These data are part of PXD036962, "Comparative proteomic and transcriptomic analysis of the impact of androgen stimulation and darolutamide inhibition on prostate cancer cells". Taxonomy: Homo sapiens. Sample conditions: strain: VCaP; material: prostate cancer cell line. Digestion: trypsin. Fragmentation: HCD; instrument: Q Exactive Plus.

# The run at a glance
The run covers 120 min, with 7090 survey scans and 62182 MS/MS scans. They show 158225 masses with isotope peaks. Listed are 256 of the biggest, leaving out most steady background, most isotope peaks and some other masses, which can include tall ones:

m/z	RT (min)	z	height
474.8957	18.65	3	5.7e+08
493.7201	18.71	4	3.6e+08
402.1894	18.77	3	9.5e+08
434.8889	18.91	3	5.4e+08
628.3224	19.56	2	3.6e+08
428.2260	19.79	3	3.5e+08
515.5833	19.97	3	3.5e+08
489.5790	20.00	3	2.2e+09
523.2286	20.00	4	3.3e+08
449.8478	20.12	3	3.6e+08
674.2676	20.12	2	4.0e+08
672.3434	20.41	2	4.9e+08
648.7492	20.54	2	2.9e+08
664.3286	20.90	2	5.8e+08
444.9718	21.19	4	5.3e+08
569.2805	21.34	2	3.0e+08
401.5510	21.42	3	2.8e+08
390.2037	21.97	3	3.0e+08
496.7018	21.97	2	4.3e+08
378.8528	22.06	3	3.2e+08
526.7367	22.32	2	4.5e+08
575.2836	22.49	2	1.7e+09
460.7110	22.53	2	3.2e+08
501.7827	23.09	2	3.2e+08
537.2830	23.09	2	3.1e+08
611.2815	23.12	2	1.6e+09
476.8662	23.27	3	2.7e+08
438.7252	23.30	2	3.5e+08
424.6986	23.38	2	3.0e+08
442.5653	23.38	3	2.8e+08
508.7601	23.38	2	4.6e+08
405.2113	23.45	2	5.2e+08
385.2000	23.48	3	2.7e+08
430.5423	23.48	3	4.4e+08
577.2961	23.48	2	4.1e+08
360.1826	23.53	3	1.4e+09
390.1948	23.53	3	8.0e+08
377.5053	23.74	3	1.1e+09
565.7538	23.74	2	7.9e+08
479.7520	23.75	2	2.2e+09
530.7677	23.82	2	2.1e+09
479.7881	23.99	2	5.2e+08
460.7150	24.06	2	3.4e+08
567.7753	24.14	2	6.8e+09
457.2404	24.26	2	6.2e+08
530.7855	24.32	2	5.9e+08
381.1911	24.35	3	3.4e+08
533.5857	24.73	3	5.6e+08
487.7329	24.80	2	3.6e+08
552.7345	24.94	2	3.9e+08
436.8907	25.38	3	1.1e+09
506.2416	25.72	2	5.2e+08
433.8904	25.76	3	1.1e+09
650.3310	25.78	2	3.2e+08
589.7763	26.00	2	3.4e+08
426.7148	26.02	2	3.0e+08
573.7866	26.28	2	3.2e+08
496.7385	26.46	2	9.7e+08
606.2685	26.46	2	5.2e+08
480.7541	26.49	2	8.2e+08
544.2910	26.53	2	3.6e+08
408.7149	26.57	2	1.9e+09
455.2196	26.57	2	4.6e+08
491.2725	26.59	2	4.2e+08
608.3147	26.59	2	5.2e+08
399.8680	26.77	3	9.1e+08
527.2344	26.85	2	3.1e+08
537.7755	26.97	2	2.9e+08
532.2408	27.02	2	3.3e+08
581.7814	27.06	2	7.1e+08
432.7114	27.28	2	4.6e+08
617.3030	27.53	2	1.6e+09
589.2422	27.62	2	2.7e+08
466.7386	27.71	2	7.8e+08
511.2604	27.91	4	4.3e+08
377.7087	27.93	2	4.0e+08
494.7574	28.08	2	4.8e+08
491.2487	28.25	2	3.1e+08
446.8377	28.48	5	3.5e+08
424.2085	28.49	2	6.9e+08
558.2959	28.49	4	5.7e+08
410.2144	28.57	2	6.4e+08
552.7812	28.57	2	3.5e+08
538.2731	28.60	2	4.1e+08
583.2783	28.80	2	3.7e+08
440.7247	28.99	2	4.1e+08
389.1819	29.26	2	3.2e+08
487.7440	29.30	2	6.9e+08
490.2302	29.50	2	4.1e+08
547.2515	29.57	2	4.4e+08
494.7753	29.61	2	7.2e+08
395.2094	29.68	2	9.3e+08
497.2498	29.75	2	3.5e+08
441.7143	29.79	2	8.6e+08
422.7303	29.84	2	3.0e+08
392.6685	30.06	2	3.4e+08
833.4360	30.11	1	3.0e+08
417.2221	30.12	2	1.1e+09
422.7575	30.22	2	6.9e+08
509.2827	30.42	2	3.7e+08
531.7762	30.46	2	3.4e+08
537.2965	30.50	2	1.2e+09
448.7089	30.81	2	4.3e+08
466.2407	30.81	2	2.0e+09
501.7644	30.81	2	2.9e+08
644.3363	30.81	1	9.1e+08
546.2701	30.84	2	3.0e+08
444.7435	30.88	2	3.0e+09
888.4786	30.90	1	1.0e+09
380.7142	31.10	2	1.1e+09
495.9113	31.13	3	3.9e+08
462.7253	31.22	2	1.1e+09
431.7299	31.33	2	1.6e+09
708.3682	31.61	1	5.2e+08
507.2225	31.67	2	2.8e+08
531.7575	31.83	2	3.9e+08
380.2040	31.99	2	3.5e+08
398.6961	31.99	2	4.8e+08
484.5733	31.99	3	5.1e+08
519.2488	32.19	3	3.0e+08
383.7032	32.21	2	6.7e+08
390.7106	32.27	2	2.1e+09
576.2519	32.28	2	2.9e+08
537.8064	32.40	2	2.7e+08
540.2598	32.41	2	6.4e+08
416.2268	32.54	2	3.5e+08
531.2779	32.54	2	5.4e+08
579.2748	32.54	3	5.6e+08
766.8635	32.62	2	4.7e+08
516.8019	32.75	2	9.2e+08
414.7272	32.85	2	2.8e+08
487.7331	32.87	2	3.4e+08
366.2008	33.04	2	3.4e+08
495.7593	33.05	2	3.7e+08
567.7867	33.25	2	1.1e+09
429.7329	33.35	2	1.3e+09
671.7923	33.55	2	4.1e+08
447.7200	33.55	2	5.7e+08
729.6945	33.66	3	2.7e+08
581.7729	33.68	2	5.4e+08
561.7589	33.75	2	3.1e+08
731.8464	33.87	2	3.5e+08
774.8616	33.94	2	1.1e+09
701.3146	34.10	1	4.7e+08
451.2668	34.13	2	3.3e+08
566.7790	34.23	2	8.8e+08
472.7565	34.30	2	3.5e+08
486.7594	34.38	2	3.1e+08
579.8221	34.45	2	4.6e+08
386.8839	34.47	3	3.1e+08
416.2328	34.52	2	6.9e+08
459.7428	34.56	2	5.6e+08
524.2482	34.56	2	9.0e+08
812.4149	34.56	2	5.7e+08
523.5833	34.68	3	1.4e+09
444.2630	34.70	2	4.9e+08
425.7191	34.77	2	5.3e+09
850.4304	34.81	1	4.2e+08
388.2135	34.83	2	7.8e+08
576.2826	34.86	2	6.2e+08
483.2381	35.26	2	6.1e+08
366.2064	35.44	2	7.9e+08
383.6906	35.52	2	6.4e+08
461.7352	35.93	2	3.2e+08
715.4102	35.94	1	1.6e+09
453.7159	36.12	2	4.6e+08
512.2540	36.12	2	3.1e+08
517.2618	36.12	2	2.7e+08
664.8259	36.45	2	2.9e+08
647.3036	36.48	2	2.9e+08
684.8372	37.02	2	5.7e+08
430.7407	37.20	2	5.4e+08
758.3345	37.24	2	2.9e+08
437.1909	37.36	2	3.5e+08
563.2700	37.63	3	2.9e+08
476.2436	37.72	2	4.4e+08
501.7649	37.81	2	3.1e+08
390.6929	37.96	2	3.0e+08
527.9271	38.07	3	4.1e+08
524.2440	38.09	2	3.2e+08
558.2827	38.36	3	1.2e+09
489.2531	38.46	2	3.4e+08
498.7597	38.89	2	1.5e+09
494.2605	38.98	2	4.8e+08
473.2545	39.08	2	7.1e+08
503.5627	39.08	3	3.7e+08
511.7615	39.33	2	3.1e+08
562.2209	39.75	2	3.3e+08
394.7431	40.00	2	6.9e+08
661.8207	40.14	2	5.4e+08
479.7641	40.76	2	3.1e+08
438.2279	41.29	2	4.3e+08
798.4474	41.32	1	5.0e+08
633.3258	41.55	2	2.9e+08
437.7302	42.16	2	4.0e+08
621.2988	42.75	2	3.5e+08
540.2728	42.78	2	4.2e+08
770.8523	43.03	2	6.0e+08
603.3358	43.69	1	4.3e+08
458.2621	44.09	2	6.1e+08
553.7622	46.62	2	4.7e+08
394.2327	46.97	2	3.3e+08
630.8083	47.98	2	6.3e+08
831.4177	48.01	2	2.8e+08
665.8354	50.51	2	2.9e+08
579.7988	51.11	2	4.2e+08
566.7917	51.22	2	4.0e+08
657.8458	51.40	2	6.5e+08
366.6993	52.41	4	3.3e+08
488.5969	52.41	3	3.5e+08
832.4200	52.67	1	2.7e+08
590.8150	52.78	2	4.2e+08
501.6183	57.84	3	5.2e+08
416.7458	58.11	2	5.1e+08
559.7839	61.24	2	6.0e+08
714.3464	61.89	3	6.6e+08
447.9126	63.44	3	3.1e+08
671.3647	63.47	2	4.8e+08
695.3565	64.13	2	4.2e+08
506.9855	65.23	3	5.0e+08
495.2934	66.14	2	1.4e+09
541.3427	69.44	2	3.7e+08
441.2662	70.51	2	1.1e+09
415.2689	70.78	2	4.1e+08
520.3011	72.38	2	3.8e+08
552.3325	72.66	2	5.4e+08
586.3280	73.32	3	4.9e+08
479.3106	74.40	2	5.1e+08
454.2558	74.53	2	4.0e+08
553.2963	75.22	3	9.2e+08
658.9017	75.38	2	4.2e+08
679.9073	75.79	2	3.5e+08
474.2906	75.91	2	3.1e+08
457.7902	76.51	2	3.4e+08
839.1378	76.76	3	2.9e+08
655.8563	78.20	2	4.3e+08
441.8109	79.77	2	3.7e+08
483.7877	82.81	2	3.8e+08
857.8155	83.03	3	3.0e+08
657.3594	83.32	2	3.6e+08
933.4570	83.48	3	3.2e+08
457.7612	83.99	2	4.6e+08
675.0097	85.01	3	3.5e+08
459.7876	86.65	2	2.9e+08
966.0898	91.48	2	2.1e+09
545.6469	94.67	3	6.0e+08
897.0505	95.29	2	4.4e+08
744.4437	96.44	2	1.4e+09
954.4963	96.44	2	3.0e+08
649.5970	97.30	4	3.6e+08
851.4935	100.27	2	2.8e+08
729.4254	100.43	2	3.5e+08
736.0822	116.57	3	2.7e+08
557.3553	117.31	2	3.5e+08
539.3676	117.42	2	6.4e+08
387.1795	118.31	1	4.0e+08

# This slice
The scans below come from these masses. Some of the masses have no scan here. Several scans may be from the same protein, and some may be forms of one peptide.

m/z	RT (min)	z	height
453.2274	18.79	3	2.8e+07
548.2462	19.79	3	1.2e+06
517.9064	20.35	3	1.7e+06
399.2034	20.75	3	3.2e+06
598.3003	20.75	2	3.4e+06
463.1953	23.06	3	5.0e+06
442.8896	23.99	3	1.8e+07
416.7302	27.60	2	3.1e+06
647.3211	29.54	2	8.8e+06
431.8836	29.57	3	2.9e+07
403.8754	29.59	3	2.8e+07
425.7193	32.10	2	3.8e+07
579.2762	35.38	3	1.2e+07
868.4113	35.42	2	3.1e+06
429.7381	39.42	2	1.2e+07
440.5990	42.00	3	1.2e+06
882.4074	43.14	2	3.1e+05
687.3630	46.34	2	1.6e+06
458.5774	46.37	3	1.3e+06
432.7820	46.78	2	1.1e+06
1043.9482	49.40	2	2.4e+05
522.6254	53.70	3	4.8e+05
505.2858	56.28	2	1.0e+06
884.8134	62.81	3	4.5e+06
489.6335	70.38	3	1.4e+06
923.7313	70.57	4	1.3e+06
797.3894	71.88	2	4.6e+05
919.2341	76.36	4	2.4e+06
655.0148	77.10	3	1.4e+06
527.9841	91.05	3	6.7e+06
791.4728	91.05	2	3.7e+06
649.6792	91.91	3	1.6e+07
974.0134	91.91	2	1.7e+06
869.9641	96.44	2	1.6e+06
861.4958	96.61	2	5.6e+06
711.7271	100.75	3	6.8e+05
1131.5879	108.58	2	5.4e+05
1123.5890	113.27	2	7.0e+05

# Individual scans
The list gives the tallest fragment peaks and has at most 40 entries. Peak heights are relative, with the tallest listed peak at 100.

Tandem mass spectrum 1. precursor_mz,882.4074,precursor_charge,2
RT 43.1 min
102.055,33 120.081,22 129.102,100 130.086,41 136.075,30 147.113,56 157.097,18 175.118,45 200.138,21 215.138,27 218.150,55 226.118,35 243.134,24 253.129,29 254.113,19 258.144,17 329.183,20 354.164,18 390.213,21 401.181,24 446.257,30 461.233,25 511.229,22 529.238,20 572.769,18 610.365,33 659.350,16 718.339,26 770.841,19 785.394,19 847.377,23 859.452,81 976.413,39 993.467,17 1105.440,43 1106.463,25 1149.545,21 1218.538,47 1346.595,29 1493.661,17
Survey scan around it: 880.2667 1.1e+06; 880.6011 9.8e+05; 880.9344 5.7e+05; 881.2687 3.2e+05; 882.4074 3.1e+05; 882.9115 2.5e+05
Top hit: [Formyl]-KNFQLEEEEQNEAK - high, 90%
Protein: NEDD8 ultimate buster 1 (NUB1, Q9Y5A7)
Peaks accounted for: a1 at 129.102; y1 at 147.113; y2 at 218.150; y10 at 1218.538; y1-NH3 at 130.086; y8 at 976.413; Imm-E at 102.055; b2-H2O at 253.129; y11 at 1346.595; internal LE-CO at 215.138; y6 at 718.339; y4 at 461.233; internal LE at 243.134; b3-NH3 at 401.181; y7 at 847.377; Imm-F at 120.081; a3 at 390.213; y2-H2O at 200.138; b4-NH3 at 529.238; y3-H2O at 329.183; b2-NH3 at 254.113; b1 at 157.097; y12 at 1493.661; b5 at 659.350

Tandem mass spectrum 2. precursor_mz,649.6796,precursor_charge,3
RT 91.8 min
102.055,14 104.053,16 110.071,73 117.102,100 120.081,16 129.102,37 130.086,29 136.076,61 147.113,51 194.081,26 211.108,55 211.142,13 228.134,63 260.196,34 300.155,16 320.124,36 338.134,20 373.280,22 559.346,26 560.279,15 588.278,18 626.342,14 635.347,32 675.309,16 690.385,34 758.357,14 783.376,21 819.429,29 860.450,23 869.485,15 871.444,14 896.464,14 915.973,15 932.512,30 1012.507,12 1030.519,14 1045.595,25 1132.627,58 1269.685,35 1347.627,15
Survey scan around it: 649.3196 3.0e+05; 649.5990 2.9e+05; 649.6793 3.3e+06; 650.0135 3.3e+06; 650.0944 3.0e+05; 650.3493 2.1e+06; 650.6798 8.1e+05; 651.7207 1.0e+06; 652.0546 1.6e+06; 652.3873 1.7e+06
Top hit: VQSSYLHSLLEMGELLK - very high, 99%
Protein: N-alpha-acetyltransferase 25, NatB auxiliary subunit (NAA25, Q14CX7)
Peaks accounted for: Imm-H at 110.071; b2 at 228.134; Imm-Y at 136.076; y10 at 1132.627; b2-NH3 at 211.108; y1 at 147.113; y1-H2O at 129.102; internal SSY-H2O at 320.124; y11 at 1269.685; y6 at 690.385; y2 at 260.196; y11 2+ at 635.347; y8 at 932.512; y7 at 819.429; y1-NH3 at 130.086; y5 at 559.346; y9 at 1045.595; y15 2+ at 860.450; y3 at 373.280; internal SSY at 338.134; Imm-M at 104.053; internal GEL at 300.155; y16-NH3 2+ at 915.973; Imm-E at 102.055; y11-H2O 2+ at 626.342

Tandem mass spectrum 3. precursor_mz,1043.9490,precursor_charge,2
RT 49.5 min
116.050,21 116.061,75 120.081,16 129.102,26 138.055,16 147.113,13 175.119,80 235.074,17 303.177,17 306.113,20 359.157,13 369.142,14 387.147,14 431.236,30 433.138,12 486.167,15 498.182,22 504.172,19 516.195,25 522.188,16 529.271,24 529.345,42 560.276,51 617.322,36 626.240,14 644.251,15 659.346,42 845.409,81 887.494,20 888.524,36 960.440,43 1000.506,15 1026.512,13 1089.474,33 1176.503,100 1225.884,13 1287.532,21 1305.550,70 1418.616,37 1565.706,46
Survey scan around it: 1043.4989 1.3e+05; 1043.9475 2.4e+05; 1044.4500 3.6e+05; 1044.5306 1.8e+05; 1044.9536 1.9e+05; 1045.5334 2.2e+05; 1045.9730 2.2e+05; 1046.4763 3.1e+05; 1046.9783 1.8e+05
Top hit: ASM[Oxidation]SEFLESEDGEVEQQR - very high, 99%
Protein: Polycomb protein SUZ12 (SUZ12, Q15022)
Peaks accounted for: y10 at 1176.503; y7 at 845.409; y1 at 175.119; y11 at 1305.550; y4 at 560.276; y13 at 1565.706; y8 at 960.440; y5 at 659.346; y12 at 1418.616; y9 at 1089.474; y3 at 431.236; y11-H2O at 1287.532; b3 at 306.113; b5-H2O at 504.172; internal SM[Oxidation] at 235.074; y2 at 303.177; Imm-F at 120.081; b5 at 522.188

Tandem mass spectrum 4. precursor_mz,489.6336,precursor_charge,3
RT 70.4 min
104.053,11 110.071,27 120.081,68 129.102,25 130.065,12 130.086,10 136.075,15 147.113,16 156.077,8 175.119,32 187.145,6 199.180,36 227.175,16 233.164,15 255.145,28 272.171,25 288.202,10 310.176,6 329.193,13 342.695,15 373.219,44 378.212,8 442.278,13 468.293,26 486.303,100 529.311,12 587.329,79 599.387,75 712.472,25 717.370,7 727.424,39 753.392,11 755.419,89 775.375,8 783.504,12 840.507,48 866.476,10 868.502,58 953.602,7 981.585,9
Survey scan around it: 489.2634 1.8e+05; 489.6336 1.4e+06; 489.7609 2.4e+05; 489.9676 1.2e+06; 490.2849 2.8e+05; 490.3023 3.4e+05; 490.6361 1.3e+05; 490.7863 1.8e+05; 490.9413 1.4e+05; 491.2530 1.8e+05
Top hit: RPYLGPALLLTPR - very high, 99%
Protein: Retinoic acid-induced protein 1 (RAI1, Q7Z5J4)
Peaks accounted for: y4 at 486.303; b7 at 755.419; b5 at 587.329; y5 at 599.387; b8 at 868.502; a8 at 840.507; y3 at 373.219; a7 at 727.424; internal LL-CO at 199.180; y1 at 175.119; y2-NH3 at 255.145; y4-H2O at 468.293; y2 at 272.171; y6 at 712.472; internal LL at 227.175; b6 2+ at 342.695; Imm-Y at 136.075; y7 at 783.504; b9 at 981.585; b7 2+ at 378.212

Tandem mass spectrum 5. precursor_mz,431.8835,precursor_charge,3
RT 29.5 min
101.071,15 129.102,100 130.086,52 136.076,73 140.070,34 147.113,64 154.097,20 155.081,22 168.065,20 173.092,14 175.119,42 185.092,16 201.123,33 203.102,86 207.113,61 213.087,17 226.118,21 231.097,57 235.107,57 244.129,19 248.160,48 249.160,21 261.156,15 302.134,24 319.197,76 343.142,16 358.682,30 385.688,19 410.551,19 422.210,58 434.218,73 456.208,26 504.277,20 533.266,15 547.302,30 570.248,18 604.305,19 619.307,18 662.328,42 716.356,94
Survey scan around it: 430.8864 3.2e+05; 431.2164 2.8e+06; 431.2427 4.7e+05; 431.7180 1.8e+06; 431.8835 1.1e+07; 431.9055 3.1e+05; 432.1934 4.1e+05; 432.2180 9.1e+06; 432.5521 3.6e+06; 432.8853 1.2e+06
Top hit: TEAYLPDDKNK - very high, 99%
Protein: Protein transport protein Sec16A (SEC16A, O15027)
Peaks accounted for: y1-H2O at 129.102; y6 at 716.356; a2 at 203.102; Imm-Y at 136.076; y1 at 147.113; b2 at 231.097; y1-NH3 at 130.086; y6 2+ at 358.682; internal PDDK at 456.208; b3 at 302.134; y4 at 504.277; y2-NH3 at 244.129; y5 at 619.307; internal PDDKN at 570.248; b2-H2O at 213.087; y2 at 261.156

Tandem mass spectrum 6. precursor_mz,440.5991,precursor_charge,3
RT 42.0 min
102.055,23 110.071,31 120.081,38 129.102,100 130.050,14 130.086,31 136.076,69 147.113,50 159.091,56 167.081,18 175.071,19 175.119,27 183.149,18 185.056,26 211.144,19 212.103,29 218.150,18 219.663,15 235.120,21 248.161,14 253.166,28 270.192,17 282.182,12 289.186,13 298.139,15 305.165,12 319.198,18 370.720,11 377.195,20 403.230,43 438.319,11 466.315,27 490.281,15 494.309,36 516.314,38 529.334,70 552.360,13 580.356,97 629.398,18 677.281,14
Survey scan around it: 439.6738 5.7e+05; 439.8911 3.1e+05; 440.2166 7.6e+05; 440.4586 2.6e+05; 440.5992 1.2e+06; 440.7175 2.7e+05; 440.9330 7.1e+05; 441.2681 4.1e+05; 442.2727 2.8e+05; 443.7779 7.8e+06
Top hit: LRPVNPNPLATK - very high, 99%
Protein: RNA-binding protein FXR2 (FXR2, P51116)
Peaks accounted for: y1-H2O at 129.102; b5 at 580.356; y5 at 529.334; y1 at 147.113; y1-NH3 at 130.086; b2-NH3 at 253.166; b3-H2O 2+ at 175.119; b4 at 466.315; y3 at 319.198; b2 at 270.192; y2 at 248.161; a5 at 552.360; internal PLA at 282.182; y7 2+ at 370.720; a4 at 438.319

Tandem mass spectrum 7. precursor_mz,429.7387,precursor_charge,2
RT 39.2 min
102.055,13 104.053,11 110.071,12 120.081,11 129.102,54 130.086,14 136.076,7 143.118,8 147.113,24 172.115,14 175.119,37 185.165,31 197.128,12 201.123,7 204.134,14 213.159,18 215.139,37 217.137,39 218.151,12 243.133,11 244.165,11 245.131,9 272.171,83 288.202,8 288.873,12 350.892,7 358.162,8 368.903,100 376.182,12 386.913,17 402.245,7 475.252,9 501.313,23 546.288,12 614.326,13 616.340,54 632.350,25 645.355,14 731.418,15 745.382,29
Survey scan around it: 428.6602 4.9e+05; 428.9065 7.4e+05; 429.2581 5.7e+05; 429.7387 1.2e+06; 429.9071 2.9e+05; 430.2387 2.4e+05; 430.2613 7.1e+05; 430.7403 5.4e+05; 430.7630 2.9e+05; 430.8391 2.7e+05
Top hit: LEDVNIR - very high, 99%
Protein: Isoform 5 of Tumor protein D52 (TPD52, P55327-5)
Peaks accounted for: y5 at 616.340; y1 at 175.119; a2 at 215.139; y6 at 745.382; y4 at 501.313; Imm-E at 102.055; b2 at 243.133; b3 at 358.162; y2 at 288.202; y3 at 402.245

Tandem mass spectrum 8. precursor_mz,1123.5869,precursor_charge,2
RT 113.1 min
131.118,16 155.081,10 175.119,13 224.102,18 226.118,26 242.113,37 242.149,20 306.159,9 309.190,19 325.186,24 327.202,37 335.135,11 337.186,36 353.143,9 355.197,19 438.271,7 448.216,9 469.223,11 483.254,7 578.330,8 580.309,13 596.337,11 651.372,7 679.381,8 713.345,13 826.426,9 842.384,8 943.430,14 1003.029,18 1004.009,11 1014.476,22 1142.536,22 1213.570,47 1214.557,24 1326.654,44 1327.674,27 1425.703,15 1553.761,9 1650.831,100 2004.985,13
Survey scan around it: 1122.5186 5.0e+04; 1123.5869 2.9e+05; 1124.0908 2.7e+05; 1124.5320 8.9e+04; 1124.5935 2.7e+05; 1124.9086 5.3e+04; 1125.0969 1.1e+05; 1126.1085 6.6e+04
Top hit: LQPGSLPQVLAQATEMLYMR - very high, 99%
Protein: Nuclear cap-binding protein subunit 1 (NCBP1, Q09161)
Peaks accounted for: y14 at 1650.831; y10 at 1213.570; y11 at 1326.654; internal PGS at 242.113; internal QP at 226.118; internal PQV at 325.186; y8 at 1014.476; y9 at 1142.536; b2 at 242.149; internal PGSL at 355.197; y18 2+ at 1003.029; internal PGS-H2O at 224.102; y12 at 1425.703; y7 at 943.430; y18 at 2004.985; y5 at 713.345; internal PGSLPQ at 580.309; y1 at 175.119; b6 at 596.337; y3 at 469.223; internal PG at 155.081; y13 at 1553.761; y2 at 306.159; y6 at 842.384; b6-H2O at 578.330; b5 at 483.254; internal LPQV at 438.271

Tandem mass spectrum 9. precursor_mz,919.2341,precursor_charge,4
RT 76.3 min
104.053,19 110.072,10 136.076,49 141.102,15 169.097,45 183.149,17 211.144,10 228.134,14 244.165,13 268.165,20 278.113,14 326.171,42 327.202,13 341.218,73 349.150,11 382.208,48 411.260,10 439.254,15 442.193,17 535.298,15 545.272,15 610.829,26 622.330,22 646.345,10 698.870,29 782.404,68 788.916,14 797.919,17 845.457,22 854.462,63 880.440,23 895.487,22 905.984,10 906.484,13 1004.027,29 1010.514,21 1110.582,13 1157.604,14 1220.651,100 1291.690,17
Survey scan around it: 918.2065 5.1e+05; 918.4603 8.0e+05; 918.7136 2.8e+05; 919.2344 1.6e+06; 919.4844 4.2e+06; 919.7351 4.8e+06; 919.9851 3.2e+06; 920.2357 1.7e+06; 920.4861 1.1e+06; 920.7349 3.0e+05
Top hit: NLVAHSPLTSHPAAPTLMPAVNYAPLDLPGSAEPPK - high, 90%
Protein: Homeobox protein Hox-B13 (HOXB13, Q92826)
Peaks accounted for: y12 at 1220.651; y3 at 341.218; y8 at 782.404; b17 2+ at 854.462; Imm-Y at 136.076; internal PAVN at 382.208; internal PA at 169.097; internal PLD at 326.171; b14 2+ at 698.870; b20 2+ at 1004.027; y12 2+ at 610.829; y9 at 895.487; b6 at 622.330; b17-H2O 2+ at 845.457; y10 at 1010.514; internal PAV at 268.165; Imm-M at 104.053; y13 at 1291.690; internal PGSAE at 442.193; internal PL-CO at 183.149; b16 2+ at 797.919; internal PA-CO at 141.102; internal PAVNY at 545.272; internal PLDL at 439.254; b5 at 535.298; internal NY at 278.113; b16-H2O 2+ at 788.916; b2 at 228.134; b11 at 1157.604; y2 at 244.165; b3 at 327.202; b22 2+ at 1110.582; internal NYA at 349.150; y13 2+ at 646.345; internal PL at 211.144; Imm-H at 110.072

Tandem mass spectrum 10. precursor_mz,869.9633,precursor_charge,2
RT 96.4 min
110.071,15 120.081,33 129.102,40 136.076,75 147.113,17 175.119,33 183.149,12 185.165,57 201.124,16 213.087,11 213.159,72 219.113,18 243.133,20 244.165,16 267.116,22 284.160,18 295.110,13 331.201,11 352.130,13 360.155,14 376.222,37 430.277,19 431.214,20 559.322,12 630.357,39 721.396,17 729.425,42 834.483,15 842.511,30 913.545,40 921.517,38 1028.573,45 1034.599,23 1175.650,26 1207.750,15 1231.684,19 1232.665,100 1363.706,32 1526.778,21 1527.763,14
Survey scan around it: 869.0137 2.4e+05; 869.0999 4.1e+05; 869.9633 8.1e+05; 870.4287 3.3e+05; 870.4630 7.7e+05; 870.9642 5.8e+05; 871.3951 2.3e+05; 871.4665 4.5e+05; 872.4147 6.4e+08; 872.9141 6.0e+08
Top hit: LVYMGFDALVAEAALR - very high, 99%
Protein: NEDD8 ultimate buster 1 (NUB1, Q9Y5A7)
Peaks accounted for: y12 at 1232.665; Imm-Y at 136.076; b2 at 213.159; a2 at 185.165; y10 at 1028.573; y7 at 729.425; y9 at 913.545; y6 at 630.357; b3 at 376.222; Imm-F at 120.081; y1 at 175.119; y13 at 1363.706; y8 at 842.511; y11 at 1175.650; internal YM-CO at 267.116; y14 at 1526.778; y4 at 430.277; internal YMG at 352.130; internal YM at 295.110; y5 at 559.322

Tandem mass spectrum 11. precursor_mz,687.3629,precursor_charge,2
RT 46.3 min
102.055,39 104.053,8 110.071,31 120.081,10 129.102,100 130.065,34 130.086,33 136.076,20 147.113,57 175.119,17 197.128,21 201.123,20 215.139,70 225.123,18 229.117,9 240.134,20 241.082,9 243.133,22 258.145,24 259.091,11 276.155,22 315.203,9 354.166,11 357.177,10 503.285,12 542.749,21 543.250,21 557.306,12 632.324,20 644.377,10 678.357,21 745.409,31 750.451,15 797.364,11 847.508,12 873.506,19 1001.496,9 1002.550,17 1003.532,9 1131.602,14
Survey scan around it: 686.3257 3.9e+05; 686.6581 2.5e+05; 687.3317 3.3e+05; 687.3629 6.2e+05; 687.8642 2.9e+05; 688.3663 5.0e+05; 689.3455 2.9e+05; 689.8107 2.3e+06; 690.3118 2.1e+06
Top hit: ELEEKIENLEK - very high, 99%
Protein: GRIP and coiled-coil domain-containing protein 2 (GCC2, Q8IWJ2)
Peaks accounted for: y1-H2O at 129.102; a2 at 215.139; y1 at 147.113; a1 at 102.055; y1-NH3 at 130.086; y6 at 745.409; y2-H2O at 258.145; b2 at 243.133; y2 at 276.155; p-H2O 2+ at 678.357; y5 at 632.324; y7 at 873.506; b2-H2O at 225.123; y8 at 1002.550; y9 at 1131.602; y4 at 503.285; b3-H2O at 354.166; internal EE at 259.091; internal IEN at 357.177; internal EE-H2O at 241.082

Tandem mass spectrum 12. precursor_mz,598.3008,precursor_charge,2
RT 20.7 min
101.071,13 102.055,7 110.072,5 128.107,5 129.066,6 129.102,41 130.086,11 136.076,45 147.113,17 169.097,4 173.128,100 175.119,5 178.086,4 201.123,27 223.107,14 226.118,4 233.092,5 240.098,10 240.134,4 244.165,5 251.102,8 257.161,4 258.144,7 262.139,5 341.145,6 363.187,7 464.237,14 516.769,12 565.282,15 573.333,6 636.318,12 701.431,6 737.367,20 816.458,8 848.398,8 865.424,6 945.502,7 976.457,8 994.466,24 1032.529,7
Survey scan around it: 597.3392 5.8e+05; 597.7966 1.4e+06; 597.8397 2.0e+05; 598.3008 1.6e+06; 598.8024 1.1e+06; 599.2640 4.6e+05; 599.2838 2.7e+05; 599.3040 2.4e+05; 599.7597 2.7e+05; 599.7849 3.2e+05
Top hit: YSEDKANLQK - very high, 99%
Protein: GRIP and coiled-coil domain-containing protein 2 (GCC2, Q8IWJ2)
Peaks accounted for: Imm-Y at 136.076; y1-H2O at 129.102; y1 at 147.113; a2 at 223.107; Imm-Q at 101.071; y9 2+ at 516.769; y1-NH3 at 130.086; y7 at 816.458; b2 at 251.102; Imm-E at 102.055; y9 at 1032.529; y2-NH3 at 258.144; y8 at 945.502; y5 at 573.333; y6 at 701.431; b2-H2O at 233.092; y2-H2O at 257.161

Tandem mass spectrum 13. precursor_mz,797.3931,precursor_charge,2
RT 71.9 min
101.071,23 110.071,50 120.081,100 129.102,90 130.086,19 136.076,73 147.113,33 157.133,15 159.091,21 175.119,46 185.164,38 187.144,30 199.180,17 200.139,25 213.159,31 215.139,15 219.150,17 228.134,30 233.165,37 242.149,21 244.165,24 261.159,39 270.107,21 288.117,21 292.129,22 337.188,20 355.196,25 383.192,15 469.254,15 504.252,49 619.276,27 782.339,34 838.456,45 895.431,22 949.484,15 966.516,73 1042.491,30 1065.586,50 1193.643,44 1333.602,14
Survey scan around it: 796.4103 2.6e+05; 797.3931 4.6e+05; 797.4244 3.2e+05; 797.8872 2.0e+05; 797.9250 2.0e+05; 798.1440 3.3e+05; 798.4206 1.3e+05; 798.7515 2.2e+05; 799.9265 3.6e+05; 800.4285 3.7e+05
Top hit: IFYQFLYN[Deamidated]NNTR - high, 95%
Protein: Polycomb protein SUZ12 (SUZ12, Q15022)
Peaks accounted for: Imm-F at 120.081; Imm-Y at 136.076; y4 at 504.252; y1 at 175.119; b2 at 261.159; a2 at 233.165; y6 at 782.339; y8 at 1042.491; y5 at 619.276; Imm-Q at 101.071; y7 at 895.431; y10 at 1333.602

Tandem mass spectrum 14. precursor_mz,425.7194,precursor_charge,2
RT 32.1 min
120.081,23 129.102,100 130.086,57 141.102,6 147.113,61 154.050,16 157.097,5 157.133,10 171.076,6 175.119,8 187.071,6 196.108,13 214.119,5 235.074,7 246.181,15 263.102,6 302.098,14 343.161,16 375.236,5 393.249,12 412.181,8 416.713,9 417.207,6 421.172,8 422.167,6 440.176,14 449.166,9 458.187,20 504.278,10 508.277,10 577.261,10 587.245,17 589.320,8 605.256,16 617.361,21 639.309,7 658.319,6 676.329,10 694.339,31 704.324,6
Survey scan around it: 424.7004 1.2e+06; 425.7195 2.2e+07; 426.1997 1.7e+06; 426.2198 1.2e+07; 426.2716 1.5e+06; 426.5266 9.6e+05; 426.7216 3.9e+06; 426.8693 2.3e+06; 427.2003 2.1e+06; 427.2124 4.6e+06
Top hit: [Formyl]-KGEDFVK - high, 90%
Protein: Malate dehydrogenase, mitochondrial (MDH2, P40926)
Peaks accounted for: a1 at 129.102; y1 at 147.113; y1-NH3 at 130.086; y6 at 694.339; Imm-F at 120.081; b4 at 458.187; b5-H2O at 587.245; b5 at 605.256; b3 at 343.161; y2 at 246.181; b4-H2O at 440.176; internal GED at 302.098; b2-H2O at 196.108; y3 at 393.249; a5 at 577.261; y4 at 508.277; y6-H2O at 676.329; internal GEDF at 449.166; p-H2O 2+ at 416.713; internal DF at 263.102; p-NH3 2+ at 417.207; b6 at 704.324; internal GE at 187.071; y3-H2O at 375.236; b2 at 214.119; b1 at 157.097

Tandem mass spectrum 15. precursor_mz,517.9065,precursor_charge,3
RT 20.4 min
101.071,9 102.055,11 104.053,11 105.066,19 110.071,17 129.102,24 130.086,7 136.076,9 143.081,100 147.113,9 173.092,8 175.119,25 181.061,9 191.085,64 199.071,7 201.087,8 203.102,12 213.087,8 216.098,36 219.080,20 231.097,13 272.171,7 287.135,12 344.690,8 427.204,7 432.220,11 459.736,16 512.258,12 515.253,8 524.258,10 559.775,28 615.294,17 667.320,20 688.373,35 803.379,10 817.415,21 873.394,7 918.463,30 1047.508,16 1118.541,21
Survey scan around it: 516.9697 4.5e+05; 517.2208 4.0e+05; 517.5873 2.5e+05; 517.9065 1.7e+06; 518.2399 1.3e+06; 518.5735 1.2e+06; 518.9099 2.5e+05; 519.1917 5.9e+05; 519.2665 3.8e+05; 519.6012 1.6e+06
Top hit: SMSQAETEGAKQER - very high, 99%
Protein: GRIP and coiled-coil domain-containing protein 2 (GCC2, Q8IWJ2)
Peaks accounted for: a2 at 191.085; internal SQ at 216.098; y6 at 688.373; y8 at 918.463; y10 2+ at 559.775; y1 at 175.119; y10 at 1118.541; y7 at 817.415; y12 2+ at 667.320; b2 at 219.080; y11-NH3 2+ at 615.294; y8 2+ at 459.736; y9 at 1047.508; internal ET at 231.097; internal ET-CO at 203.102; y2-NH3 at 287.135; y3 at 432.220; Imm-E at 102.055; Imm-M at 104.053; y9 2+ at 524.258; Imm-Q at 101.071; internal AE-CO at 173.092; y6 2+ at 344.690; y9-H2O 2+ at 515.253; internal AE at 201.087; internal ET-H2O at 213.087

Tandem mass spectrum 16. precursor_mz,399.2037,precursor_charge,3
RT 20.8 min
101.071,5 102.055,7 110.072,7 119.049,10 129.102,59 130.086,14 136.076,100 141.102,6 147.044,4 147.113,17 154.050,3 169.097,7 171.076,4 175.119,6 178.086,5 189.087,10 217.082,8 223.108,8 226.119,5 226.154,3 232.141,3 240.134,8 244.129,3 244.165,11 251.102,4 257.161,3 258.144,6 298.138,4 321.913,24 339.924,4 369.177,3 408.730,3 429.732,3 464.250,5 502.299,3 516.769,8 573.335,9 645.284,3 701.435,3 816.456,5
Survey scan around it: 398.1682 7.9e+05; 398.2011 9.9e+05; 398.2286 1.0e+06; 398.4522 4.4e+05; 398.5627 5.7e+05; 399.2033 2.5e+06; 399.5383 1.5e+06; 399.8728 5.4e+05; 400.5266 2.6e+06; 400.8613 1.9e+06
Same neutral mass as scan 12, in a different charge state and at about the same time. The peaks in common include that scan's b2, y1, y5, y6, y7 and y9 2+.
Top hit: YSEDKANLQK - very high, 99%
Protein: GRIP and coiled-coil domain-containing protein 2 (GCC2, Q8IWJ2)
Peaks accounted for: Imm-Y at 136.076; y1-H2O at 129.102; y1 at 147.113; y1-NH3 at 130.086; internal SE-CO at 189.087; y5 at 573.335; internal SE at 217.082; a2 at 223.108; y9 2+ at 516.769; Imm-E at 102.055; y2-NH3 at 258.144; y8-H2O 2+ at 464.250; y7 at 816.456; Imm-Q at 101.071; b2 at 251.102; y4 at 502.299; internal DK at 244.129; y7 2+ at 408.730; y6 at 701.435; y2-H2O at 257.161

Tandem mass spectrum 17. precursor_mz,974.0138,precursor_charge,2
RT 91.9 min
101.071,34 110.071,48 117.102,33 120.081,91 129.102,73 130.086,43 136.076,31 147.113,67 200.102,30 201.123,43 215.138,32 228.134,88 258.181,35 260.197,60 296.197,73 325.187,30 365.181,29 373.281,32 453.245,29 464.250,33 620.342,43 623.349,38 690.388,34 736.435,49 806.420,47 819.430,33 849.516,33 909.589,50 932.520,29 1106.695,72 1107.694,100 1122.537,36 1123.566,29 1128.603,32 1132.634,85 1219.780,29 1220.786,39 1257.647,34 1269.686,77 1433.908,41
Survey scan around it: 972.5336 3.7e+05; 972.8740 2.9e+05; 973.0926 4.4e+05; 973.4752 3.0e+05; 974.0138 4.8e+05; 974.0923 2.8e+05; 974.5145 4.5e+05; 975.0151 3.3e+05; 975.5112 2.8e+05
Same neutral mass as scan 2, in a different charge state and at about the same time. Recurring here: that scan's y1, y2, y3, y6, y7, y8, y10 and y11.
Top hit: VQSSYLHSLLEMGELLK - very high, 99%
Protein: N-alpha-acetyltransferase 25, NatB auxiliary subunit (NAA25, Q14CX7)
Peaks accounted for: b2 at 228.134; y10 at 1132.634; y11 at 1269.686; y1-H2O at 129.102; y1 at 147.113; y2 at 260.197; Imm-H at 110.071; y1-NH3 at 130.086; y6 at 690.388; b11 at 1257.647; Imm-Q at 101.071; y7 at 819.430; y3 at 373.281; b10 at 1128.603; Imm-Y at 136.076; y8 at 932.520

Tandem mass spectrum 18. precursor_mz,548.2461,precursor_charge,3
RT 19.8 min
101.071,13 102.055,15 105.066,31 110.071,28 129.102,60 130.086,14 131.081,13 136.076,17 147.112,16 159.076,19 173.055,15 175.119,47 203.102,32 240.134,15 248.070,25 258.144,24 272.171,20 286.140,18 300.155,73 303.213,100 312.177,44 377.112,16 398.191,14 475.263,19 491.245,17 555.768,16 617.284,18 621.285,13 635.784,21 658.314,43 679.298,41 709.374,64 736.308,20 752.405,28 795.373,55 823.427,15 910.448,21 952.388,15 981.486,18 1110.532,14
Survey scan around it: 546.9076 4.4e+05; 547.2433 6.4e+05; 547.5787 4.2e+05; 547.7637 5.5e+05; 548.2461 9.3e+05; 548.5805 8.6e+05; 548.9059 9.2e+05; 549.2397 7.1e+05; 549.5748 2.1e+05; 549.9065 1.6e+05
Top hit: DGISC[Carbamidomethyl]EASNPHGN[Deamidated]KR - very high, 99%
Protein: Basal cell adhesion molecule (BCAM, P50895)
Peaks accounted for: y2 at 303.213; y6 at 709.374; y1 at 175.119; y12 2+ at 679.298; Imm-H at 110.071; internal SC[Carbamidomethyl] at 248.070; a3 at 258.144; y11 2+ at 635.784; y8 at 910.448; internal AS at 159.076; y4 at 475.263; y9 at 981.486; b3 at 286.140; y9 2+ at 491.245; internal SC[Carbamidomethyl]E at 377.112; y10 2+ at 555.768; Imm-E at 102.055; b2 at 173.055; y10 at 1110.532; internal AS-CO at 131.081

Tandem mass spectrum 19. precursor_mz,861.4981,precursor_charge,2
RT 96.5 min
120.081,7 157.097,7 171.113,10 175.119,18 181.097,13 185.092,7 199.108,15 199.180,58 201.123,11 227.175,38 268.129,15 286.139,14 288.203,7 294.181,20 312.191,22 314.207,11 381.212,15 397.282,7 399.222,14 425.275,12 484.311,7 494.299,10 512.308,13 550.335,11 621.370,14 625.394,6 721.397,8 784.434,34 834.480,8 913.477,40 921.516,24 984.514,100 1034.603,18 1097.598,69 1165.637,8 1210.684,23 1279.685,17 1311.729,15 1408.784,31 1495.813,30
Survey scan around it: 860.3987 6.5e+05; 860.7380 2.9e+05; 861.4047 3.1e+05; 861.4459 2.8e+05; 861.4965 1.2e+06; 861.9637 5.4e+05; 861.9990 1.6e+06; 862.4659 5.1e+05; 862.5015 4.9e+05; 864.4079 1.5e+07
Top hit: IISPTLLAEYAYVLR - very high, 99%
Protein: tRNA (guanine-N(7)-)-methyltransferase (METTL1, Q9UBP6)
Peaks accounted for: y8 at 984.514; y9 at 1097.598; a2 at 199.180; y7 at 913.477; b2 at 227.175; y6 at 784.434; y12 at 1408.784; y13 at 1495.813; y10 at 1210.684; internal PTL at 312.191; internal PTL-H2O at 294.181; y1 at 175.119; internal SPT-H2O at 268.129; y11 at 1311.729; internal PT at 199.108; y5 at 621.370; internal SPT at 286.139; internal ISPT at 399.222; internal PT-H2O at 181.097; b5 at 512.308; internal PTLL at 425.275; y4 at 550.335; b3 at 314.207; internal IS at 201.123; internal PT-CO at 171.113; b5-H2O at 494.299; y2 at 288.203; a5 at 484.311; internal SP-CO at 157.097; internal SP at 185.092; b6 at 625.394
Likely interfering peptide: VSGSINMLSLTQGLFR (2+), giving y6 at 721.397; y7 at 834.480; y8 at 921.516; y9 at 1034.603; y10 at 1165.637; y11 at 1279.685

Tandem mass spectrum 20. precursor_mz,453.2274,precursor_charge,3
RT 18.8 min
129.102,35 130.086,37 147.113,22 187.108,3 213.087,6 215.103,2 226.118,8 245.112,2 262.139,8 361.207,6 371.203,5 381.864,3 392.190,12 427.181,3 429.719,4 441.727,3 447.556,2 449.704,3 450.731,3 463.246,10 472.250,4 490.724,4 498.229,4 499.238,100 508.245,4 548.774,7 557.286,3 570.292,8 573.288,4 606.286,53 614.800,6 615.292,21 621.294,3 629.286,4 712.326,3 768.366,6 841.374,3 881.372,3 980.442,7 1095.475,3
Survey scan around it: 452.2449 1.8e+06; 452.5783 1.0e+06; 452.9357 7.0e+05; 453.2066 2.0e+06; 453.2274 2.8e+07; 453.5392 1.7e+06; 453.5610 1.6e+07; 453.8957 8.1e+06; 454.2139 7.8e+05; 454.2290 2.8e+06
Top hit: VDREERPDVDK - very high, 99%
Protein: Spermatogenesis-associated protein 20 (SPATA20, Q8TB22)
Peaks accounted for: b8 2+ at 499.238; b10 2+ at 606.286; y1-NH3 at 130.086; y1-H2O at 129.102; y1 at 147.113; y2 at 262.139; b9 2+ at 548.774; b8-NH3 at 980.442; b6-NH3 at 768.366; y3 at 361.207; internal PD at 213.087; b3 at 371.203; y5 at 573.288; y7 2+ at 429.719; b5 at 629.286; internal ERPD at 498.229; b8-NH3 2+ at 490.724; y10-NH3 2+ at 621.294; y9 3+ at 381.864; a2 at 187.108; internal PDVD at 427.181; b7 2+ at 441.727; y2-NH3 at 245.112; b2 at 215.103; p-NH3 3+ at 447.556

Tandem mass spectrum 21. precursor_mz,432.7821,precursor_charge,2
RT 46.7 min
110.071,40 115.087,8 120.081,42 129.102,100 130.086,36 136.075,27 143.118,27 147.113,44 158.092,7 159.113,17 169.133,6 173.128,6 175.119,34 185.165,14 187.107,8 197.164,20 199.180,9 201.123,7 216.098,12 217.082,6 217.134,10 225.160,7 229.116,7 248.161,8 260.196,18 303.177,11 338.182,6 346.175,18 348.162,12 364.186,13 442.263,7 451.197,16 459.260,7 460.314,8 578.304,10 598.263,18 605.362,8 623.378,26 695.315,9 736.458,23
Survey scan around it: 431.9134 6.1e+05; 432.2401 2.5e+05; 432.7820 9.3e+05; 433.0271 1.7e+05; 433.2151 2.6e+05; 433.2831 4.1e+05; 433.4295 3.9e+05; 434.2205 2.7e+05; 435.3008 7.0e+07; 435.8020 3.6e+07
Top hit: KLYSLLK - high, 95%
Protein: Polycomb protein SUZ12 (SUZ12, Q15022) (or a close relative)
Peaks accounted for: y1-H2O at 129.102; y1 at 147.113; y1-NH3 at 130.086; Imm-Y at 136.075; y5 at 623.378; y6 at 736.458; y2 at 260.196; internal LYS-H2O at 346.175; internal LYS at 364.186; b5 at 605.362; y4 at 460.314; b2-NH3 at 225.160

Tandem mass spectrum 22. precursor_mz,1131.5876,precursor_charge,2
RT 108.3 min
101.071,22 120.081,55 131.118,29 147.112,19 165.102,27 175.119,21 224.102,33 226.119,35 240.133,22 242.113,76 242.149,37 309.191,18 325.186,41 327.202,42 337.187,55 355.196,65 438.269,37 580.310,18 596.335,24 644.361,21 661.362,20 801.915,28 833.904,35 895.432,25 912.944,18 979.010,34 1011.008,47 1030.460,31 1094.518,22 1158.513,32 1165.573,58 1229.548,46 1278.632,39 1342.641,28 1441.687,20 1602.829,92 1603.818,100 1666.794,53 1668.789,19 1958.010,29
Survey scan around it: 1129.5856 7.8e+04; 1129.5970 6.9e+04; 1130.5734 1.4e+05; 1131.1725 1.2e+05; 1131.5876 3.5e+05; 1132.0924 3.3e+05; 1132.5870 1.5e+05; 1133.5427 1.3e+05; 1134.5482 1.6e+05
Relative to scan 8, the neutral mass is about 16.00 Da heavier. The peaks in common include that scan's b2, b6 and y1. Shifted by that mass: scan 8's y8 to 1030.460, y9 to 1158.513, y10 to 1229.548, y11 to 1342.641, y12 to 1441.687.
Top hit: LQPGSLPQVLAQATEM[Oxidation]LYMR - low, 55%; else LQPGSLPQVLAQATEMLYM[Oxidation]R - very low, 35%
Protein: Nuclear cap-binding protein subunit 1 (NCBP1, Q09161)
Fragments explained for the first candidate: internal PGS at 242.113; internal PGSL at 355.196; y14 at 1666.794; y18 2+ at 1011.008; y10 at 1229.548; internal PQV at 325.186; y11-CH4SO at 1278.632; b2 at 242.149; internal LPQV at 438.269; y14 2+ at 833.904; y18-CH4SO 2+ at 979.010; internal PGS-H2O at 224.102; y9 at 1158.513; y8 at 1030.460; y11 at 1342.641; y14-CH4SO 2+ at 801.915; y7-CH4SO at 895.432; b6 at 596.335; y9-CH4SO at 1094.518; Imm-Q at 101.071; y1 at 175.119; y12 at 1441.687

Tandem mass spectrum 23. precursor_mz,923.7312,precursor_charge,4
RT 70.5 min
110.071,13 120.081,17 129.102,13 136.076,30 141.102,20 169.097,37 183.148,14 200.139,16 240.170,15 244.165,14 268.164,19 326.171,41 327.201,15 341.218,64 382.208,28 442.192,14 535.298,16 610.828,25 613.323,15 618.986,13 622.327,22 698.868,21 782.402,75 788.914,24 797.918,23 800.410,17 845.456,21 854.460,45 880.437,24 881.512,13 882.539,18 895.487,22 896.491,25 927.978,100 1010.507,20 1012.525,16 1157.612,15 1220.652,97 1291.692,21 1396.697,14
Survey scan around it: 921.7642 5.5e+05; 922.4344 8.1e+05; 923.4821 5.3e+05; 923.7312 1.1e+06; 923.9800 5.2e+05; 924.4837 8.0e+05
Top hit: NLVAHSPLTSHPAAPTLM[Oxidation]PAVNYAPLDLPGSAEPPK at M+2 - moderate, 75%; else NLVAHSPLTSHPAAPTLM[Oxidation]PAVN[Deamidated]YAPLDLPGSAEPPK at M+1 - very low, 15%
Protein: Homeobox protein Hox-B13 (HOXB13, Q92826)
Fragments explained for the first candidate: b18 2+ at 927.978; y12 at 1220.652; y8 at 782.402; y3 at 341.218; b17 2+ at 854.460; internal PLD at 326.171; internal PA at 169.097; Imm-Y at 136.076; internal PAVN at 382.208; y12 2+ at 610.828; y9 iso1 at 896.491; b16-H2O 2+ at 788.914; b16 2+ at 797.918; y9 at 895.487; b6 at 622.327; y13 at 1291.692; b17-H2O 2+ at 845.456; b14 2+ at 698.868; y10 at 1010.507; internal PA-CO at 141.102; internal PAV at 268.164; b23 3+ at 800.410; a2 at 200.139; b5 at 535.298; b11 at 1157.612; b3 at 327.201; internal PGSAE at 442.192; y2 at 244.165; Imm-H at 110.071; y1-H2O at 129.102; b18 3+ at 618.986

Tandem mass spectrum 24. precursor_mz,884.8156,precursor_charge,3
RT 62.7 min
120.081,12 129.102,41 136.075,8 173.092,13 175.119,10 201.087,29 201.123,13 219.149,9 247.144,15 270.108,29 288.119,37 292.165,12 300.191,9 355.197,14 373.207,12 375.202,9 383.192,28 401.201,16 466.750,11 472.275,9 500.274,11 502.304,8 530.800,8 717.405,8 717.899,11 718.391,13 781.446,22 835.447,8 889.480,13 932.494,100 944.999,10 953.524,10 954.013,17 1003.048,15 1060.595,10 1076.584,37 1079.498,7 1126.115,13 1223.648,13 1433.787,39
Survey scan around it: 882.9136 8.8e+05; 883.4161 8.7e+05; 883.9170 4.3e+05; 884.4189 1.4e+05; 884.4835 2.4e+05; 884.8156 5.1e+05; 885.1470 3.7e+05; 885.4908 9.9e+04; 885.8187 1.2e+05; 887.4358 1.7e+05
Top hit: IAPAEAPDAKVRMVIITGPPEAQ[Deamidated]FK at M+2 - very low, 35%; else IAPAEAPDAKVRMVIITGPPEAQFK at M+3 - very low, 20%; else something else - low, 45%
Protein: Insulin-like growth factor 2 mRNA-binding protein 3 (IGF2BP3, O00425), if the peptide is right
Fragments explained for the first candidate: y1-H2O at 129.102; y20-NH3 2+ at 1076.584; Imm-F at 120.081; y15-NH3 2+ at 835.447

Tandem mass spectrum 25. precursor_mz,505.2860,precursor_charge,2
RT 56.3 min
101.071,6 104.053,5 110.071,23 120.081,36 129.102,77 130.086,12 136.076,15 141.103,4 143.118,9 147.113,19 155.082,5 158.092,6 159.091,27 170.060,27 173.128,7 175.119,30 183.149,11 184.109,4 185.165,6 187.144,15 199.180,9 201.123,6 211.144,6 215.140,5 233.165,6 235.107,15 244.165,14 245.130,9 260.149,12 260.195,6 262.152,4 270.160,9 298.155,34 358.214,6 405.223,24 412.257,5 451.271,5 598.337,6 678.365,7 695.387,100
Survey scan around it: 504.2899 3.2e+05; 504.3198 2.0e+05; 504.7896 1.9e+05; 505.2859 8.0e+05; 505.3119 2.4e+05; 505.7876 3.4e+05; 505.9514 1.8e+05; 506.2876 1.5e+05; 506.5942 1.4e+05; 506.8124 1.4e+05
Top hit: WKPFLYR - very high, 98%
Protein: Transmembrane protein 168 (TMEM168, Q9H0V1)
Peaks accounted for: y5 at 695.387; Imm-F at 120.081; b2-NH3 at 298.155; y1 at 175.119; Imm-W at 159.091; Imm-Y at 136.076; internal PF at 245.130; y5-NH3 at 678.365; internal PFL at 358.214; y4 at 598.337; y1-NH3 at 158.092; y3 at 451.271

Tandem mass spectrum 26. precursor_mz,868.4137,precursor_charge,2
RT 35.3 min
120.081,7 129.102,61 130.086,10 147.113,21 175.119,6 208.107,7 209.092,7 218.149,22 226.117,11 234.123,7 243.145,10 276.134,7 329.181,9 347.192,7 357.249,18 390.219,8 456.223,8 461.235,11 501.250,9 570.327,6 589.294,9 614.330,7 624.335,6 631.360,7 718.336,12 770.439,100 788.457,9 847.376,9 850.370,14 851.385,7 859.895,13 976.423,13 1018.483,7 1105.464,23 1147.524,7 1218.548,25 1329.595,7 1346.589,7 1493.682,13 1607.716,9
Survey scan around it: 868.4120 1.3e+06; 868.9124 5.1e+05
Against scan 1, the neutral mass is about 27.99 Da lighter. The peaks in common include scan 1's y1, y2, y4, y6, y7, y8, y10 and y12. Shifted by that mass: that scan's b5 to 631.360.
Top hit: KNFQLEEEEQNEAK - very high, 99%
Protein: NEDD8 ultimate buster 1 (NUB1, Q9Y5A7)
Peaks accounted for: y1-H2O at 129.102; y10 at 1218.548; y9 at 1105.464; y2 at 218.149; y1 at 147.113; y12 at 1493.682; y8 at 976.423; p-NH3 2+ at 859.895; y6 at 718.336; b2-NH3 at 226.117; y4 at 461.235; b2 at 243.145; y1-NH3 at 130.086; y5 at 589.294; y3-H2O at 329.181; y7 at 847.376; y13 at 1607.716; b4-NH3 at 501.250; b5 at 631.360; b9 at 1147.524; Imm-F at 120.081; internal FQ at 276.134; y3 at 347.192; b8 at 1018.483; b5-NH3 at 614.330

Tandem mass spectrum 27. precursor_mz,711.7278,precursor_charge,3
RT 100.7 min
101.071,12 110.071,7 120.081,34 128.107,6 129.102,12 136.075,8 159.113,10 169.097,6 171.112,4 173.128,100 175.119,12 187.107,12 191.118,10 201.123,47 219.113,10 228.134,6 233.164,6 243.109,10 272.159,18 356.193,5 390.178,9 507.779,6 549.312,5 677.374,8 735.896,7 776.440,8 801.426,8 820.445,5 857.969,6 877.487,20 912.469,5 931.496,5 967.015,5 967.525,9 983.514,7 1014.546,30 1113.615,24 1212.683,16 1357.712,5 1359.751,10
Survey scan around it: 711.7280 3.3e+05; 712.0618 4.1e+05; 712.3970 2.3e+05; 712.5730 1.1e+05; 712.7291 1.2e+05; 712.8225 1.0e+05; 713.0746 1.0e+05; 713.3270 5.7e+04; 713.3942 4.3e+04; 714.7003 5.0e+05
Top hit: TVAFLNQFVVHTVQFLNR - very high, 99%
Protein: WASH complex subunit 3 (WASHC3, Q9Y3C0)
Peaks accounted for: a2 at 173.128; b2 at 201.123; Imm-F at 120.081; y8 at 1014.546; y9 at 1113.615; y7 at 877.487; b3 at 272.159; y10 at 1212.683; Imm-Q at 101.071; y1 at 175.119; internal AF at 219.113; y11 at 1359.751; internal AF-CO at 191.118; internal NQ at 243.109; y16 2+ iso1 at 967.525; internal NQF at 390.178; y5 at 677.374; y6 at 776.440; y13 2+ at 801.426; Imm-H at 110.071; y12-NH3 2+ at 735.896; internal LN at 228.134; y8 2+ at 507.779; y14 2+ at 857.969; internal LNQ at 356.193; b12 at 1357.712; y16 2+ at 967.015; y4 at 549.312; y15 2+ at 931.496; internal VA at 171.112

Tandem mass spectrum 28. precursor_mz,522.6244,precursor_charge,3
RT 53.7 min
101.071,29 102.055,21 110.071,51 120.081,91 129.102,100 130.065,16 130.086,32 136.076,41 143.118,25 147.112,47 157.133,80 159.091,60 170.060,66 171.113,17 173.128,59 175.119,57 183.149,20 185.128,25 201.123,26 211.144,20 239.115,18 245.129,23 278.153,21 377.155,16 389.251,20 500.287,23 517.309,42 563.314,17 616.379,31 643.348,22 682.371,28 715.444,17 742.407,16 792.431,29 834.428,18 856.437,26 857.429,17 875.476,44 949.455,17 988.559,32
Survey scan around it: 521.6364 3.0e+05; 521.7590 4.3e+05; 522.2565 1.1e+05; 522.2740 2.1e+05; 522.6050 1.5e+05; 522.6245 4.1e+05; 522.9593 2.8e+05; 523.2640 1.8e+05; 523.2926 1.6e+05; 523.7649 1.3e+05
Top hit: ALQQHLC[Carbamidomethyl]VVQLTR - very high, 99%
Protein: N-alpha-acetyltransferase 25, NatB auxiliary subunit (NAA25, Q14CX7)
Peaks accounted for: a2 at 157.133; y1 at 175.119; Imm-H at 110.071; y7 at 875.476; y4 at 517.309; y8 at 988.559; y5 at 616.379; Imm-Q at 101.071; y11-H2O 2+ at 682.371; b2 at 185.128; y4-NH3 at 500.287; y3 at 389.251; y9 2+ at 563.314; y6 at 715.444

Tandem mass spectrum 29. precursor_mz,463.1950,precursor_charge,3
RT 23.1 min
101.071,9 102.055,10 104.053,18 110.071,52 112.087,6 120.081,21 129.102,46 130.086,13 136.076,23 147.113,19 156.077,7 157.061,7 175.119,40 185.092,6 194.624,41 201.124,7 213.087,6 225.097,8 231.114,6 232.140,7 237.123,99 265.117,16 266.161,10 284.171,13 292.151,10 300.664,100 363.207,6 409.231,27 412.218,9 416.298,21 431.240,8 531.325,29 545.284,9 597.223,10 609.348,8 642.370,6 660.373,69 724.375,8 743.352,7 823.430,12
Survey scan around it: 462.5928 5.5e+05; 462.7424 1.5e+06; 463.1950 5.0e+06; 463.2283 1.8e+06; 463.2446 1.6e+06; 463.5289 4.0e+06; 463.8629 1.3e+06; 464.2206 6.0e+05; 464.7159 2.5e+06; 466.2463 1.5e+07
Top hit: NSHEEMDNFHK - very high, 99%
Protein: GRIP and coiled-coil domain-containing protein 2 (GCC2, Q8IWJ2)
Peaks accounted for: Imm-H at 110.071; y1-H2O at 129.102; Imm-F at 120.081; y1 at 147.113; Imm-M at 104.053; y2 at 284.171; y1-NH3 at 130.086; y2-H2O at 266.161; Imm-E at 102.055; b5 at 597.223; y4 at 545.284; y3 at 431.240

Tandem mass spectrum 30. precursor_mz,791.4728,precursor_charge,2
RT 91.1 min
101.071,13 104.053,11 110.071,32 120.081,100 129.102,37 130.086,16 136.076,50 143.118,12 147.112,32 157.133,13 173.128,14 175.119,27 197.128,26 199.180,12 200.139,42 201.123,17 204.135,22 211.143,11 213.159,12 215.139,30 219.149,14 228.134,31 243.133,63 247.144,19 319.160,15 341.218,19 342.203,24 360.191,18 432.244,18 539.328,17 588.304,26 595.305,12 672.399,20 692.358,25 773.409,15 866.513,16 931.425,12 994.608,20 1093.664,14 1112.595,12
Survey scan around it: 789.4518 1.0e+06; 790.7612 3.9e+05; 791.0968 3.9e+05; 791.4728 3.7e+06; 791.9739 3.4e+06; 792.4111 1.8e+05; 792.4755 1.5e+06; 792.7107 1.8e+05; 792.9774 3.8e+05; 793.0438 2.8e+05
Top hit: IEVFVQTLLHLAAK - high, 90%
Protein: Nuclear cap-binding protein subunit 1 (NCBP1, Q09161)
Peaks accounted for: Imm-F at 120.081; b2 at 243.133; y2-H2O at 200.139; y1-H2O at 129.102; Imm-H at 110.071; y1 at 147.112; a2 at 215.139; b3 at 342.203; y9 at 994.608; y2-NH3 at 201.123; y5 at 539.328; y1-NH3 at 130.086; y10 at 1093.664; Imm-Q at 101.071

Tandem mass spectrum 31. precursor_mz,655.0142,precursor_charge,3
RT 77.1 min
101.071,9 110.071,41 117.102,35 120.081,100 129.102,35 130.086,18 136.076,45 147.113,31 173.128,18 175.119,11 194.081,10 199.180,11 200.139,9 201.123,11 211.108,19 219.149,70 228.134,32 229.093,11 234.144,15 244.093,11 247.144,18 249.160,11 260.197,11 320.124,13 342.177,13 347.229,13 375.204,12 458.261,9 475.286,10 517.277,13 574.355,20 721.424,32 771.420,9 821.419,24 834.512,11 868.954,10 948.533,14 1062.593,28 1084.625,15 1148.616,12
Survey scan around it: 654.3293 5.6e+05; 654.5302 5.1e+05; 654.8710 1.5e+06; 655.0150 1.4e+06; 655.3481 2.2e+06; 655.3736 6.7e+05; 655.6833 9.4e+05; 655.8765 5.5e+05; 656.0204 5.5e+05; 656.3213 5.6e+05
Compared with scan 2, this peptide measures about 16.00 Da heavier. Shared peaks include that scan's b2, y1 and y2. Shifted by that mass: that scan's y10 to 1148.616.
Top hit: VQSSYLHSLLEM[Oxidation]GELLK - high, 90%
Protein: N-alpha-acetyltransferase 25, NatB auxiliary subunit (NAA25, Q14CX7)
Peaks accounted for: Imm-Y at 136.076; Imm-H at 110.071; y1-H2O at 129.102; b2 at 228.134; y1 at 147.113; b2-NH3 at 211.108; y1-NH3 at 130.086; y10-CH4SO at 1084.625; y10 at 1148.616; y2 at 260.197; Imm-Q at 101.071; y7-CH4SO at 771.420; a2 at 200.139

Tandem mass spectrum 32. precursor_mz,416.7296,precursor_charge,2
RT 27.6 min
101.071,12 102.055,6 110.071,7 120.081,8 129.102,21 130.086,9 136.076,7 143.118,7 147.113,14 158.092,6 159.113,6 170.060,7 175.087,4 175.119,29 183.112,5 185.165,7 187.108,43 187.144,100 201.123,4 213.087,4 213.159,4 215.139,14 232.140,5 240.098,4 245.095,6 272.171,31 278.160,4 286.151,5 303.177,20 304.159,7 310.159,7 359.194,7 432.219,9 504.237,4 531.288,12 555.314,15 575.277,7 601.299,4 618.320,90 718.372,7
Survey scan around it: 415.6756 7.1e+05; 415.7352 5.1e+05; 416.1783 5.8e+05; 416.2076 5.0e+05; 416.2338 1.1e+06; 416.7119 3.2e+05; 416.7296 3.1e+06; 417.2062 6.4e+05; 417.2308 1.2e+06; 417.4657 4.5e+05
Top hit: TLSVEQR - very high, 99%
Protein: E3 ubiquitin-protein ligase RNF123 (RNF123, Q5XPI4)
Peaks accounted for: a2 at 187.144; y5 at 618.320; internal SV at 187.108; y1 at 175.119; y2 at 303.177; b2 at 215.139; Imm-Q at 101.071; y4 at 531.288; y3 at 432.219; y1-NH3 at 158.092; internal SV-CO at 159.113; Imm-E at 102.055; y2-NH3 at 286.151; internal LS-H2O at 183.112; y5-NH3 at 601.299; internal LS at 201.123

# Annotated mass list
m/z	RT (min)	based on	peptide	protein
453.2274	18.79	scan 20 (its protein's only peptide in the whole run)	VDREERPDVDK	SPATA20 (rests on one peptide)
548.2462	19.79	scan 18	DGISC[Carbamidomethyl]EASNPHGN[Deamidated]KR	BCAM
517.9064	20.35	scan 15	SMSQAETEGAKQER	GCC2
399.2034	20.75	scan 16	YSEDKANLQK	GCC2
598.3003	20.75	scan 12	YSEDKANLQK	GCC2
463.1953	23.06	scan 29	NSHEEMDNFHK	GCC2
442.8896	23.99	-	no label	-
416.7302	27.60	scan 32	TLSVEQR	RNF123
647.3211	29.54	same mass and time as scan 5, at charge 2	TEAYLPDDKNK	SEC16A
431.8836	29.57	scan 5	TEAYLPDDKNK	SEC16A
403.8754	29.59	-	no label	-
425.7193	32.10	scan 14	[Formyl]-KGEDFVK	MDH2
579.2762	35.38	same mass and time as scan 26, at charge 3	KNFQLEEEEQNEAK	NUB1
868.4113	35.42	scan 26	KNFQLEEEEQNEAK	NUB1
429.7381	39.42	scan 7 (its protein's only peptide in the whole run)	LEDVNIR	TPD52 (rests on one peptide)
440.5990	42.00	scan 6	LRPVNPNPLATK	FXR2
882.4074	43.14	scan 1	[Formyl]-KNFQLEEEEQNEAK	NUB1
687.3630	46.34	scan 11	ELEEKIENLEK	GCC2
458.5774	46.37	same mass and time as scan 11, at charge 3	ELEEKIENLEK	GCC2
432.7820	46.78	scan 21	KLYSLLK	SUZ12 (or a close relative)
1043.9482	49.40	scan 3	ASM[Oxidation]SEFLESEDGEVEQQR	SUZ12
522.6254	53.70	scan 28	ALQQHLC[Carbamidomethyl]VVQLTR	NAA25
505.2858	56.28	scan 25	WKPFLYR	TMEM168
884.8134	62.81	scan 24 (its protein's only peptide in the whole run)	IAPAEAPDAKVRMVIITGPPEAQ[Deamidated]FK at M+2 (only a guess)	IGF2BP3, if the peptide is right (rests on one peptide)
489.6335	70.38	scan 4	RPYLGPALLLTPR	RAI1
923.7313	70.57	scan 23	NLVAHSPLTSHPAAPTLM[Oxidation]PAVNYAPLDLPGSAEPPK at M+2 (uncertain)	HOXB13
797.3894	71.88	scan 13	IFYQFLYN[Deamidated]NNTR	SUZ12
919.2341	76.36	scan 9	NLVAHSPLTSHPAAPTLMPAVNYAPLDLPGSAEPPK	HOXB13
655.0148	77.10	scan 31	VQSSYLHSLLEM[Oxidation]GELLK	NAA25
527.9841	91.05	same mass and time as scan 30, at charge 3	IEVFVQTLLHLAAK	NCBP1
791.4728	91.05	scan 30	IEVFVQTLLHLAAK	NCBP1
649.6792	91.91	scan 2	VQSSYLHSLLEMGELLK	NAA25
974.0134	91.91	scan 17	VQSSYLHSLLEMGELLK	NAA25
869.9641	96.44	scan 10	LVYMGFDALVAEAALR	NUB1
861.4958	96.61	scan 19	IISPTLLAEYAYVLR	METTL1
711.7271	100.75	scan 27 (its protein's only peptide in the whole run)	TVAFLNQFVVHTVQFLNR	WASHC3 (rests on one peptide)
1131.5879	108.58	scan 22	LQPGSLPQVLAQATEM[Oxidation]LYMR (site uncertain)	NCBP1
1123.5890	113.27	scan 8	LQPGSLPQVLAQATEMLYMR	NCBP1

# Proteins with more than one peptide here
- Scans 1, 10 and 26: 2 peptides of NEDD8 ultimate buster 1 (NUB1, Q9Y5A7). These scans cover residues 167-180 and 498-513 of its 615 residues.
- Scans 2, 17, 28 and 31: 2 peptides of N-alpha-acetyltransferase 25, NatB auxiliary subunit (NAA25, Q14CX7). These scans cover residues 410-422 and 945-961 of its 972 residues.
- Scans 3, 13 and 21: 3 peptides of Polycomb protein SUZ12 (SUZ12, Q15022). These scans cover residues 428-439, 459-465 and 538-555 of its 739 residues. 1 of the peptides could also come from a close relative.
- Scans 8, 22 and 30: 2 peptides of Nuclear cap-binding protein subunit 1 (NCBP1, Q09161). These scans cover residues 382-401 and 544-557 of its 790 residues.
- Scans 11, 12, 15, 16 and 29: 4 peptides of GRIP and coiled-coil domain-containing protein 2 (GCC2, Q8IWJ2). These scans cover residues 145-154, 605-615, 948-958 and 1338-1351 of its 1684 residues.